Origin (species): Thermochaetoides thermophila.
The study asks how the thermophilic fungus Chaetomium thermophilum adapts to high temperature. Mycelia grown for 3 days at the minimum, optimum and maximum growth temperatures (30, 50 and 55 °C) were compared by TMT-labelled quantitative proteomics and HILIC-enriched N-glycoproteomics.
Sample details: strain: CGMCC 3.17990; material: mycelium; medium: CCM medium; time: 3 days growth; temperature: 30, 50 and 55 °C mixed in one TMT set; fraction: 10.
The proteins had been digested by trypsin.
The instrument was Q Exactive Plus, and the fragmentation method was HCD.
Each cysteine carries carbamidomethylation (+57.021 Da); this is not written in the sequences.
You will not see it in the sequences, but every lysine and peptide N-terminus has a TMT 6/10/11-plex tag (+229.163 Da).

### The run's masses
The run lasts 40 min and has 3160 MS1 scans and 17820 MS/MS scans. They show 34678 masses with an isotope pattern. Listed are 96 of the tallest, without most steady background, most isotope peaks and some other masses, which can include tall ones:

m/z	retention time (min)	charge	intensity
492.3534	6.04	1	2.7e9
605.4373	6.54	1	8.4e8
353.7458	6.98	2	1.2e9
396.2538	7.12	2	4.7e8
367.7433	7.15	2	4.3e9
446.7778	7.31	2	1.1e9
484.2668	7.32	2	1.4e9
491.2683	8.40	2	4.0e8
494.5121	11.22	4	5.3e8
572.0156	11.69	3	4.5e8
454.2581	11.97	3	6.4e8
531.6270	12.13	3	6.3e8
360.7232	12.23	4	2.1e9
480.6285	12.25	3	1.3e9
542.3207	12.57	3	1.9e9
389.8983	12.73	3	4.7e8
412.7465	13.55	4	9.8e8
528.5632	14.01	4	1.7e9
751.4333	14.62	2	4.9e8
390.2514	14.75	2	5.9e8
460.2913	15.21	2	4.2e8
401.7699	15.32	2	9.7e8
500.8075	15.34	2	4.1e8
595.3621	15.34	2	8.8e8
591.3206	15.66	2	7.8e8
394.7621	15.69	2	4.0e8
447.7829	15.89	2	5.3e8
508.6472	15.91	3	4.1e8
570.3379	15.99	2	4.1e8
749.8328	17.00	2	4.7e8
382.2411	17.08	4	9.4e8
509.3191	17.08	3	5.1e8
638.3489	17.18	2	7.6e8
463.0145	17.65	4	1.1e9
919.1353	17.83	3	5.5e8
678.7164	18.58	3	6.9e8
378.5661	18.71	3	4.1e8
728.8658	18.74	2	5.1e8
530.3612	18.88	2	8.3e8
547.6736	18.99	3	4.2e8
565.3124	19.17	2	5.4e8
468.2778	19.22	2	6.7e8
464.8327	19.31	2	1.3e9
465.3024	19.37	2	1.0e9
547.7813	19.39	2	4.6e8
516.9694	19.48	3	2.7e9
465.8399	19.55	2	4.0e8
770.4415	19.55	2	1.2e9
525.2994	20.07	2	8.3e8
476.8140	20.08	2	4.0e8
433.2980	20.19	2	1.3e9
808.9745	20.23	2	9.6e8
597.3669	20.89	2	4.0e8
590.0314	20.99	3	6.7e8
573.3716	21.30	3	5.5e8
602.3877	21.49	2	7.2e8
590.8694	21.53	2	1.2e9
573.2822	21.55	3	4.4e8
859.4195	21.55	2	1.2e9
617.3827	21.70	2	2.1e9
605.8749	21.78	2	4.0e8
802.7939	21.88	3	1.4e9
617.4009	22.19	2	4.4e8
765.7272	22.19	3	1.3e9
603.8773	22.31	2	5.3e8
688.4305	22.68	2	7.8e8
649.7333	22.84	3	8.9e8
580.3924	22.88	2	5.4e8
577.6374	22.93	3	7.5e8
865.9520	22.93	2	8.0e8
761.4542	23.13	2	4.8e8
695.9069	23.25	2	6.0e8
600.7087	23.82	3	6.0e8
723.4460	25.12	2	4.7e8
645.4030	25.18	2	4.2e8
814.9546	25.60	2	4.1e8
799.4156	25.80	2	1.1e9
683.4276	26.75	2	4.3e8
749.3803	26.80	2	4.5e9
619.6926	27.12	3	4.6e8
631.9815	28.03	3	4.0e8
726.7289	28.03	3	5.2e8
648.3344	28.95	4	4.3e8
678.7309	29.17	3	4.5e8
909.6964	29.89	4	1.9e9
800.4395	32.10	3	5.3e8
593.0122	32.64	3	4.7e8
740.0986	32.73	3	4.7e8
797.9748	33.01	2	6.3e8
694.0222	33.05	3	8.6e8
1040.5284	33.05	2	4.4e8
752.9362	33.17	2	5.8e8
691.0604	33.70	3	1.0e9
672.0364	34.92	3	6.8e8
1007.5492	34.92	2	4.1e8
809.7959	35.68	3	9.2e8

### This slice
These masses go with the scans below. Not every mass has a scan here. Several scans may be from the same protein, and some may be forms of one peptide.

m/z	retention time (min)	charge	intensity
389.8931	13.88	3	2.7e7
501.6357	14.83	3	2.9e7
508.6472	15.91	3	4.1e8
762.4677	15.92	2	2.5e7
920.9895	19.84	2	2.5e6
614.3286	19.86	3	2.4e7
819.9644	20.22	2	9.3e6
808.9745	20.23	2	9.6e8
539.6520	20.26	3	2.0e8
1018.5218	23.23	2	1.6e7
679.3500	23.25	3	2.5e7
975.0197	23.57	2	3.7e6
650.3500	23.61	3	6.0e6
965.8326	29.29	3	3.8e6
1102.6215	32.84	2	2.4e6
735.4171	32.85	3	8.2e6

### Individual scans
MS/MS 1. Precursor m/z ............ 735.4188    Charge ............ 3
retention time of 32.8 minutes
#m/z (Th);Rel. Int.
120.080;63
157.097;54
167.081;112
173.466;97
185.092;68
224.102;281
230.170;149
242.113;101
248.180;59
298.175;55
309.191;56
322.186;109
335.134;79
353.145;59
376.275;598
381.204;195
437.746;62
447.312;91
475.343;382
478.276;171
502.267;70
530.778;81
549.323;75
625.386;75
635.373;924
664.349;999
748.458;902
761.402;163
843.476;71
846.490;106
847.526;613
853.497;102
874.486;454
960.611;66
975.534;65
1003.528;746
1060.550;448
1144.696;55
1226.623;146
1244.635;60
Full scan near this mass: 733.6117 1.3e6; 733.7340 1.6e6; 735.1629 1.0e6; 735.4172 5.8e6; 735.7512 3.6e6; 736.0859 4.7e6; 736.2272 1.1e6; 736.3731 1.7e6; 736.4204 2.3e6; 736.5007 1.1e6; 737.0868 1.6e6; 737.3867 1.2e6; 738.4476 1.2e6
Matched peaks:
- y(1), 376.275
- y(2), 475.343
- y(3), 635.373
- y(4), 748.458
- y(5), 847.526
- y(6), 960.611
- y(8), 1144.696
- b(3), 549.323
- b(4), 664.349
- b(5), 761.402
- b(6), 874.486
- b(7), 1003.528
- b(8), 1060.550
- b(10), 1244.635
- b(10)-H2O, 1226.623
- a(6), 846.490
- a(7), 975.534
- int(PS-CO), 157.097
- int(PS-H2O), 167.081
- int(PS), 185.092
- int(GPS-H2O), 224.102
- int(GPS), 242.113
- int(PSI), 298.175
- Imm-F, 120.080
- intact tag, 230.170
Putative IDs: {"ATFDPLEGPSIVICVK": "99%"}
From: Mannose-6-phosphate isomerase (CTHT_0040500, G0SA00, Chaetomium thermophilum)

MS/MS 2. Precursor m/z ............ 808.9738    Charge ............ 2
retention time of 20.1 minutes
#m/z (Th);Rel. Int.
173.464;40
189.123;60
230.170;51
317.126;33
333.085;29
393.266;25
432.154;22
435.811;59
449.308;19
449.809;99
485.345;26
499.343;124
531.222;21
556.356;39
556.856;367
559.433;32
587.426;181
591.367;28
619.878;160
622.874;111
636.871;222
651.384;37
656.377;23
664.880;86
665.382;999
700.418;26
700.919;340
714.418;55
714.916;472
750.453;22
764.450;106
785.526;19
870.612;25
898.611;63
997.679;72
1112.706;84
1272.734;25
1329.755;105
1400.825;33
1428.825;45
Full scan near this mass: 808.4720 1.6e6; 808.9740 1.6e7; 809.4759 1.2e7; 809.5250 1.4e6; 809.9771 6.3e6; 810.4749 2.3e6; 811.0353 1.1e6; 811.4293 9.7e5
Matched peaks:
- y(2), 189.123
- b(1), 587.426
- b(3), 785.526
- b(4), 898.611
- b(5), 997.679
- b(5)^2, 499.343
- b(6), 1112.706
- b(6)^2, 556.856
- b(7), 1272.734
- b(7)^2, 636.871
- b(8), 1329.755
- b(8)^2, 665.382
- b(9), 1428.825
- b(9)^2, 714.916
- b(10)^2, 764.450
- b(8)-H2O^2, 656.377
- a(1), 559.433
- a(4), 870.612
- a(9), 1400.825
- int(CGV), 317.126
- int(DCG), 333.085
- int(VDCG), 432.154
- intact tag, 230.170
Putative IDs: {"KPTIVDCGVVA": "99%"}
From: Peptidyl-prolyl cis-trans isomerase (CTHT_0055370, G0SBZ8, Chaetomium thermophilum)

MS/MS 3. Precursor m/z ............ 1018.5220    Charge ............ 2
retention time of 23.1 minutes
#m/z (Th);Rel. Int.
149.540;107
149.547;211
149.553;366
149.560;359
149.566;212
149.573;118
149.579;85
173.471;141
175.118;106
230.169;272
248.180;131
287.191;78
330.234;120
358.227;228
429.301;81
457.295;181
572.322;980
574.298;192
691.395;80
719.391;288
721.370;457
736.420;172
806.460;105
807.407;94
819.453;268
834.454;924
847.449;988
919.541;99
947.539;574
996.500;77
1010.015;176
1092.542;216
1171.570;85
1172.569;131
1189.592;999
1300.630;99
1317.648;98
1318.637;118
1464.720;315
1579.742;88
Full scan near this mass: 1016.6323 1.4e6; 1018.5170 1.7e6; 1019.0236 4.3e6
Matched peaks:
- y(1), 175.118
- y(8), 807.407
- y(11), 1092.542
- y(12), 1189.592
- y(13), 1317.648
- y(14), 1464.720
- y(15), 1579.742
- b(1), 287.191
- b(2), 358.227
- b(3), 457.295
- b(4), 572.322
- b(5), 719.391
- b(6), 847.449
- y(12)-NH3, 1172.569
- y(13)-NH3, 1300.630
- a(2), 330.234
- a(3), 429.301
- a(5), 691.395
- a(6), 819.453
- precursor-NH3^2, 1010.015
- intact tag, 230.169
Putative IDs: {"GAVDFQPPSTGLGNYAGR": "99%"}
From: Transketolase (CTHT_0066780, G0SGL7, Chaetomium thermophilum)

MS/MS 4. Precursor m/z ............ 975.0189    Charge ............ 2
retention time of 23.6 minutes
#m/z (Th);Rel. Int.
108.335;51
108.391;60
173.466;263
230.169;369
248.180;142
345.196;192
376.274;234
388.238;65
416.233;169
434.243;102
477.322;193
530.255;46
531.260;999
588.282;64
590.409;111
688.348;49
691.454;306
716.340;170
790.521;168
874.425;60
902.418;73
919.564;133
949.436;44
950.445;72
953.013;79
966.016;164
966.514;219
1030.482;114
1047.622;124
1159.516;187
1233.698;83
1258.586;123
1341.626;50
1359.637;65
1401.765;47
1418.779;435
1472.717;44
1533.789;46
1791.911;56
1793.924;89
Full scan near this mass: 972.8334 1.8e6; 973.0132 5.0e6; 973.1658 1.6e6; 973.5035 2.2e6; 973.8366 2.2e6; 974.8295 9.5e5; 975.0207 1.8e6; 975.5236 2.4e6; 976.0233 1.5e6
Matched peaks:
- y(1), 376.274
- y(2), 477.322
- y(3), 590.409
- y(4), 691.454
- y(5), 790.521
- y(6), 919.564
- y(7), 1047.622
- y(8), 1233.698
- y(10), 1418.779
- b(1), 345.196
- b(2), 416.233
- b(3), 531.260
- b(4), 588.282
- b(5), 716.340
- b(6), 902.418
- b(7), 1030.482
- b(8), 1159.516
- b(9), 1258.586
- b(10), 1359.637
- b(11), 1472.717
- y(10)-NH3, 1401.765
- b(10)-H2O, 1341.626
- a(2), 388.238
- a(5), 688.348
- a(6), 874.425
- precursor-H2O^2, 966.016
- precursor-NH3^2, 966.514
- intact tag, 230.169
Putative IDs: {"DAN(deam)GQWQEVTLTK": "99%"}
From: 3-ketoacyl-CoA thiolase-like protein (CTHT_0064710, G0SG18, Chaetomium thermophilum)

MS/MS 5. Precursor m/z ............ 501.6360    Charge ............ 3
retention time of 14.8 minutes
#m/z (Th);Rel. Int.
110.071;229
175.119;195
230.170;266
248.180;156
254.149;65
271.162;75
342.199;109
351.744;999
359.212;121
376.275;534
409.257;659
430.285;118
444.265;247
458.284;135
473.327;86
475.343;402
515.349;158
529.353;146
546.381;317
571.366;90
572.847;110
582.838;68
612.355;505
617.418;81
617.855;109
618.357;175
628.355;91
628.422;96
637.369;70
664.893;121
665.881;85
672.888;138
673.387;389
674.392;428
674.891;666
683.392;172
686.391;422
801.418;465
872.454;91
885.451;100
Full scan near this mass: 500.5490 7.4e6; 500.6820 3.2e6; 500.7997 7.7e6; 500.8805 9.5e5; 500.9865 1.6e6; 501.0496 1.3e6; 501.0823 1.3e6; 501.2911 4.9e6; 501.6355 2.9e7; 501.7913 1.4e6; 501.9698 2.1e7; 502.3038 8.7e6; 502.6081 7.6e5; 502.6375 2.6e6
Matched peaks:
- y(1), 175.119
- y(4)^2, 351.744
- y(5)^2, 409.257
- y(8)^2, 572.847
- b(1), 359.212
- b(2), 458.284
- b(3), 571.366
- b(4), 686.391
- b(5), 801.418
- b(6), 872.454
- b(8)^2, 664.893
- y(2)-NH3, 515.349
- a(2), 430.285
- intact tag, 230.170
Putative IDs: {"EVIDDAVKR": "99%"}
From: Uncharacterized protein (CTHT_0001660, G0RZ45, Chaetomium thermophilum)
Another precursor seems to contribute: DVPAASDAAVK/3 at m/z 501.29, with y(1) 376.275, b(2) 444.265, y(2) 475.343, y(3) 546.381, b(4) 612.355, y(4) 617.418, b(5) 683.392, b(7) 885.451

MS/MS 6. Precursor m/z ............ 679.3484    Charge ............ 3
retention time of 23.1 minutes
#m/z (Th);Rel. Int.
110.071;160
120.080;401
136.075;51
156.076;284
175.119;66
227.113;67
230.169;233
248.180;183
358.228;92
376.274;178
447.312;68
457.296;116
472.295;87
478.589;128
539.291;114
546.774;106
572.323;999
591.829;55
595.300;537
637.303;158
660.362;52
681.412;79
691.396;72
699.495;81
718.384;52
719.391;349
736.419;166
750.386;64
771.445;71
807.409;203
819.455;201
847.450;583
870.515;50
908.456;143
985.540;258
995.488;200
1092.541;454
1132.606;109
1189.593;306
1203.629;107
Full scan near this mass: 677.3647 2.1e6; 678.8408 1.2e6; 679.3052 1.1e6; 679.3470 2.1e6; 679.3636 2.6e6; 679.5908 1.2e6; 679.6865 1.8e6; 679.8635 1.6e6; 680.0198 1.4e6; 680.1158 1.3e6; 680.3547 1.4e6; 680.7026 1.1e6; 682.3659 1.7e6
The same neutral mass as scan 3, in a different charge state and at about the same time. The peaks in common include scan 3's b(3), b(4), b(5), b(6), y(1), y(8), y(11) and y(12).
Matched peaks:
- y(1), 175.119
- y(6), 637.303
- y(7), 750.386
- y(8), 807.409
- y(9), 908.456
- y(10), 995.488
- y(11), 1092.541
- y(11)^2, 546.774
- y(12), 1189.593
- y(12)^2, 595.300
- b(2), 358.228
- b(3), 457.296
- b(4), 572.323
- b(5), 719.391
- b(6), 847.450
- a(5), 691.396
- a(6), 819.455
- Imm-F, 120.080
- Imm-Y, 136.075
- intact tag, 230.169
Putative IDs: {"GAVDFQPPSTGLGNYAGR": "99%"}
From: Transketolase (CTHT_0066780, G0SGL7, Chaetomium thermophilum)

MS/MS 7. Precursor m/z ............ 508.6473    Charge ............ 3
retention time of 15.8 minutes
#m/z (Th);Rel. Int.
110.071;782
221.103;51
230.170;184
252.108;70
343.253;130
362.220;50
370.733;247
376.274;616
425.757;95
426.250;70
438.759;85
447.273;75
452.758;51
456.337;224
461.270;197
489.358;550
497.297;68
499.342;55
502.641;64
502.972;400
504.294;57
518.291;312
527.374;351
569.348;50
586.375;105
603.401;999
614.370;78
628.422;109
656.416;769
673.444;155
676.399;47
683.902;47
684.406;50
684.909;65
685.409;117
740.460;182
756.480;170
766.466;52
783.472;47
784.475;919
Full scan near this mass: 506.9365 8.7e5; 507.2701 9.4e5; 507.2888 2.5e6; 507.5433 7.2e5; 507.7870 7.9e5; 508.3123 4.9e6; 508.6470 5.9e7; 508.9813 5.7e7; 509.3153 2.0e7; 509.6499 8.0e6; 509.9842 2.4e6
Matched peaks:
- y(1), 376.274
- y(2), 489.358
- y(3), 603.401
- y(4), 740.460
- y(4)^2, 370.733
- b(1), 343.253
- b(2), 456.337
- b(3), 527.374
- b(4), 656.416
- b(5), 784.475
- b(6)^2, 461.270
- b(7)^2, 518.291
- y(3)-NH3, 586.375
- y(4)-NH3^2, 362.220
- y(5)-NH3^2, 426.250
- b(5)-H2O, 766.466
- b(6)-NH3^2, 452.758
- a(4), 628.422
- a(5), 756.480
- precursor-H2O^3, 502.641
- precursor-NH3^3, 502.972
- int(HN), 252.108
- Imm-H, 110.071
- intact tag, 230.170
Putative IDs: {"LLAEQHNIK": "99%"}
From: Transketolase (CTHT_0066780, G0SGL7, Chaetomium thermophilum)

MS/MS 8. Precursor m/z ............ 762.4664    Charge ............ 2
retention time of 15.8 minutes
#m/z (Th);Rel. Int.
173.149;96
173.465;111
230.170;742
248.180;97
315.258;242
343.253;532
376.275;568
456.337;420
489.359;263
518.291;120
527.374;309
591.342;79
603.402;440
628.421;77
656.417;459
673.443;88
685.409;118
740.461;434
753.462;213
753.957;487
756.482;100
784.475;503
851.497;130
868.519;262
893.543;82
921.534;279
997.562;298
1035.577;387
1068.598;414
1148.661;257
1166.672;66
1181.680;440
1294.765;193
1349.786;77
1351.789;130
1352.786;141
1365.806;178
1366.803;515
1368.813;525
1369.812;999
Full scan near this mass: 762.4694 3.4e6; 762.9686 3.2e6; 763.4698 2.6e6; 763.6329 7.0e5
The same neutral mass as scan 7, at another charge and at about the same time. Shared peaks include that scan's b(3), b(4), b(5), b(7)^2, y(1), y(2), y(3) and y(4).
Matched peaks:
- y(1), 376.275
- y(2), 489.359
- y(3), 603.402
- y(4), 740.461
- y(5), 868.519
- y(6), 997.562
- y(7), 1068.598
- y(8), 1181.680
- y(8)^2, 591.342
- b(1), 343.253
- b(2), 456.337
- b(3), 527.374
- b(4), 656.417
- b(5), 784.475
- b(6), 921.534
- b(7), 1035.577
- b(7)^2, 518.291
- b(8), 1148.661
- y(5)-NH3, 851.497
- a(1), 315.258
- a(4), 628.421
- a(5), 756.482
- a(6), 893.543
- precursor-H2O^2, 753.462
- precursor-NH3^2, 753.957
- intact tag, 230.170
Putative IDs: {"LLAEQHNIK": "99%"}
From: Transketolase (CTHT_0066780, G0SGL7, Chaetomium thermophilum)

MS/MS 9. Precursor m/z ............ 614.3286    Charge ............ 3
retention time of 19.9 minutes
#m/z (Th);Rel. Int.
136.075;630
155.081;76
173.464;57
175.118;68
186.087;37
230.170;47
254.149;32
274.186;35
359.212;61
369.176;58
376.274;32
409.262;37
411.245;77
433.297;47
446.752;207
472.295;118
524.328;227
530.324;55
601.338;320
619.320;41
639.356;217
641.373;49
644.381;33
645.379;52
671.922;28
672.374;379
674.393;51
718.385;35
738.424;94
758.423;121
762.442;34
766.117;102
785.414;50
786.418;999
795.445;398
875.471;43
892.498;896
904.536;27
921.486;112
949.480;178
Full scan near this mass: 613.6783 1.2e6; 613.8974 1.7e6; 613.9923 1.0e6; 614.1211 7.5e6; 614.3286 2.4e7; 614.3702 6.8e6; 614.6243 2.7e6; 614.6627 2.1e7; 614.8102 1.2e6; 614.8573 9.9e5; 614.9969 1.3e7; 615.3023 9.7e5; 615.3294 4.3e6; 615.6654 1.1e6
Matched peaks:
- y(1), 175.118
- y(2), 274.186
- y(3), 411.245
- y(4), 524.328
- y(5), 639.356
- y(6), 738.424
- y(7), 795.445
- y(8), 892.498
- y(8)^2, 446.752
- b(1), 359.212
- b(2), 472.295
- b(3), 601.338
- b(4), 672.374
- b(5), 786.418
- b(6), 949.480
- y(8)-NH3, 875.471
- a(4), 644.381
- a(5), 758.423
- a(6), 921.486
- int(PG), 155.081
- int(AN), 186.087
- int(PGV), 254.149
- int(PGVD), 369.176
- int(PGVDIH), 619.320
- Imm-Y, 136.075
- intact tag, 230.170
Putative IDs: {"EIEANYPGVDIHVR": "99%"}
From: Uncharacterized protein (CTHT_0001660, G0RZ45, Chaetomium thermophilum)

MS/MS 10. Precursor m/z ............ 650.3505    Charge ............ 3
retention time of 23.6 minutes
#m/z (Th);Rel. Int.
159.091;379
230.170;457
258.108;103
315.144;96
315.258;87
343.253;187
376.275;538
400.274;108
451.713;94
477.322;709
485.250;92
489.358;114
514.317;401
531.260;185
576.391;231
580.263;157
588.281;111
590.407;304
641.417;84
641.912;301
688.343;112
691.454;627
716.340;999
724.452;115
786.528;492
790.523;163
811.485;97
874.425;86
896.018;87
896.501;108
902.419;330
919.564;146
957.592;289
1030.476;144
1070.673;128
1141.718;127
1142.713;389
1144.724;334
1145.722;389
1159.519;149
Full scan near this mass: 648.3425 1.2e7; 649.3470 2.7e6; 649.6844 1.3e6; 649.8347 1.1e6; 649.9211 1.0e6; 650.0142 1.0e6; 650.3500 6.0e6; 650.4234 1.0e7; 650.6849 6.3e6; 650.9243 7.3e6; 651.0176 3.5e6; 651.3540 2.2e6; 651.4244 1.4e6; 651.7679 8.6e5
Same neutral mass as scan 4, in a different charge state and at about the same time. The peaks in common include that scan's b(7), b(8), y(1), y(2), y(3), y(4), y(5) and y(6).
Matched peaks:
- y(1), 376.275
- y(2), 477.322
- y(3), 590.407
- y(4), 691.454
- y(5), 790.523
- y(6), 919.564
- b(3), 531.260
- b(4), 588.281
- b(5), 716.340
- b(6), 902.419
- b(7), 1030.476
- b(8), 1159.519
- a(5), 688.343
- a(6), 874.425
- int(QE), 258.108
- int(QW), 315.144
- Imm-W, 159.091
- intact tag, 230.170
Putative IDs: {"DAN(deam)GQWQEVTLTK": "95%"}
From: 3-ketoacyl-CoA thiolase-like protein (CTHT_0064710, G0SG18, Chaetomium thermophilum)

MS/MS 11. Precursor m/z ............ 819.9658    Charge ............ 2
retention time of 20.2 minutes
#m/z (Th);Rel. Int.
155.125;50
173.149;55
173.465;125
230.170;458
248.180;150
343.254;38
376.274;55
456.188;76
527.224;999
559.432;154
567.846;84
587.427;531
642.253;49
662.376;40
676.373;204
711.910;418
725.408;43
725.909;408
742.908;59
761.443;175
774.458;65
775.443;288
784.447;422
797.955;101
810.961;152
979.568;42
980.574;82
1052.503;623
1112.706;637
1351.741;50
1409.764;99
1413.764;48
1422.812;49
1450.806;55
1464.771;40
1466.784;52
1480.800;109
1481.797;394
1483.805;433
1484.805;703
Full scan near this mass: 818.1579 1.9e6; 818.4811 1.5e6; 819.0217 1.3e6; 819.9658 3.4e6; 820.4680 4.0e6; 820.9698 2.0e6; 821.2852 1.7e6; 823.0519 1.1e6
Compared with scan 2, the neutral mass is about 21.98 Da heavier. Recurring here: that scan's b(1). Moved by the same mass, divided by the ion's charge: that scan's b(6)^2 to 567.846, b(8) to 1351.741, b(8)^2 to 676.373, b(9) to 1450.806, b(9)^2 to 725.909.
Matched peaks:
- y(6), 642.253
- y(10), 1052.503
- b(1), 587.427
- b(6)^2, 567.846
- b(8), 1351.741
- b(8)^2, 676.373
- b(9), 1450.806
- b(9)^2, 725.909
- b(10)^2, 775.443
- a(1), 559.432
- a(9), 1422.812
- precursor-H2O^2, 810.961
- intact tag, 230.170
Putative IDs: {"KPTIVDCGVVA + a sodium ion in place of a proton (+21.982 Da) (site open)": "90%"}
From: Peptidyl-prolyl cis-trans isomerase (CTHT_0055370, G0SBZ8, Chaetomium thermophilum)

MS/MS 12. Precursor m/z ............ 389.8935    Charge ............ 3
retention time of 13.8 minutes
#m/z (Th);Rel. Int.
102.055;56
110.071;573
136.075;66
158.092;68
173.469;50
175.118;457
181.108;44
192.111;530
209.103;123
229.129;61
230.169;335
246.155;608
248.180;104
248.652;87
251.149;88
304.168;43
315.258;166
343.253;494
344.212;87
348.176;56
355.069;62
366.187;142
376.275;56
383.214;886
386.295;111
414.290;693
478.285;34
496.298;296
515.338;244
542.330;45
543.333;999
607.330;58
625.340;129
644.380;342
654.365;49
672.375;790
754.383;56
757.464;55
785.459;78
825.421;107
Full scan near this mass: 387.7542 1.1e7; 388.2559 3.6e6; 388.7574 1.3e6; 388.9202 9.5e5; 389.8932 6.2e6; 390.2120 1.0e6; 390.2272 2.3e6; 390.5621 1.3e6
Matched peaks:
- y(1), 175.118
- y(2), 246.155
- y(3), 383.214
- y(3)^2, 192.111
- y(4), 496.298
- y(4)^2, 248.652
- y(5), 625.340
- y(6), 754.383
- y(7), 825.421
- b(1), 343.253
- b(2), 414.290
- b(3), 543.333
- b(4), 672.375
- b(5), 785.459
- y(1)-NH3, 158.092
- y(2)-NH3, 229.129
- y(3)-NH3, 366.187
- y(4)-H2O, 478.285
- y(5)-H2O, 607.330
- y(5)-H2O^2, 304.168
- b(4)-H2O, 654.365
- a(1), 315.258
- a(2), 386.295
- a(3), 515.338
- a(4), 644.380
- a(5), 757.464
- int(HA-CO), 181.108
- int(HA), 209.103
- int(LH), 251.149
- Imm-E, 102.055
- Imm-H, 110.071
- intact tag, 230.169
Putative IDs: {"LAEELHAR": "99%"}
From: Mannose-6-phosphate isomerase (CTHT_0040500, G0SA00, Chaetomium thermophilum)

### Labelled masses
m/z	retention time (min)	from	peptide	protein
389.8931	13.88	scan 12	LAEELHAR	Mannose-6-phosphate isomerase (G0SA00)
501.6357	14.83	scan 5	EVIDDAVKR	Uncharacterized protein (G0RZ45)
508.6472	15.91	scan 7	LLAEQHNIK	Transketolase (G0SGL7)
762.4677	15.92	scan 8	LLAEQHNIK	Transketolase (G0SGL7)
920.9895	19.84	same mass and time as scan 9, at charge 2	EIEANYPGVDIHVR	Uncharacterized protein (G0RZ45)
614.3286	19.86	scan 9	EIEANYPGVDIHVR	Uncharacterized protein (G0RZ45)
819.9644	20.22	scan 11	KPTIVDCGVVA plus a sodium ion in place of a proton (+21.982 Da), site not determined	Peptidyl-prolyl cis-trans isomerase (G0SBZ8)
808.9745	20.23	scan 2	KPTIVDCGVVA	Peptidyl-prolyl cis-trans isomerase (G0SBZ8)
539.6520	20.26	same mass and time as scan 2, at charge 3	KPTIVDCGVVA	Peptidyl-prolyl cis-trans isomerase (G0SBZ8)
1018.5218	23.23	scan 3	GAVDFQPPSTGLGNYAGR	Transketolase (G0SGL7)
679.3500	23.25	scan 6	GAVDFQPPSTGLGNYAGR	Transketolase (G0SGL7)
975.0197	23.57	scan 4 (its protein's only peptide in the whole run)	DAN(deam)GQWQEVTLTK	3-ketoacyl-CoA thiolase-like protein (G0SG18) (rests on one peptide)
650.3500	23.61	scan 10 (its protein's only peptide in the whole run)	DAN(deam)GQWQEVTLTK	3-ketoacyl-CoA thiolase-like protein (G0SG18) (rests on one peptide)
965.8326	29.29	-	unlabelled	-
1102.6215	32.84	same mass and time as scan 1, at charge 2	ATFDPLEGPSIVICVK	Mannose-6-phosphate isomerase (G0SA00)
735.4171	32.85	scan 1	ATFDPLEGPSIVICVK	Mannose-6-phosphate isomerase (G0SA00)

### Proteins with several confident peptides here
- Scans 1 and 12: 2 peptides of Mannose-6-phosphate isomerase (CTHT_0040500, G0SA00, Chaetomium thermophilum). These scans cover residues 113-120 and 380-395 of its 455 residues.
- Scans 3, 6, 7 and 8: 2 peptides of Transketolase (CTHT_0066780, G0SGL7, Chaetomium thermophilum). These scans cover residues 393-410 and 574-582 of its 686 residues.
- Scans 5 and 9: 2 peptides of Uncharacterized protein (CTHT_0001660, G0RZ45, Chaetomium thermophilum). These scans cover residues 82-95 and 107-115 of its 304 residues.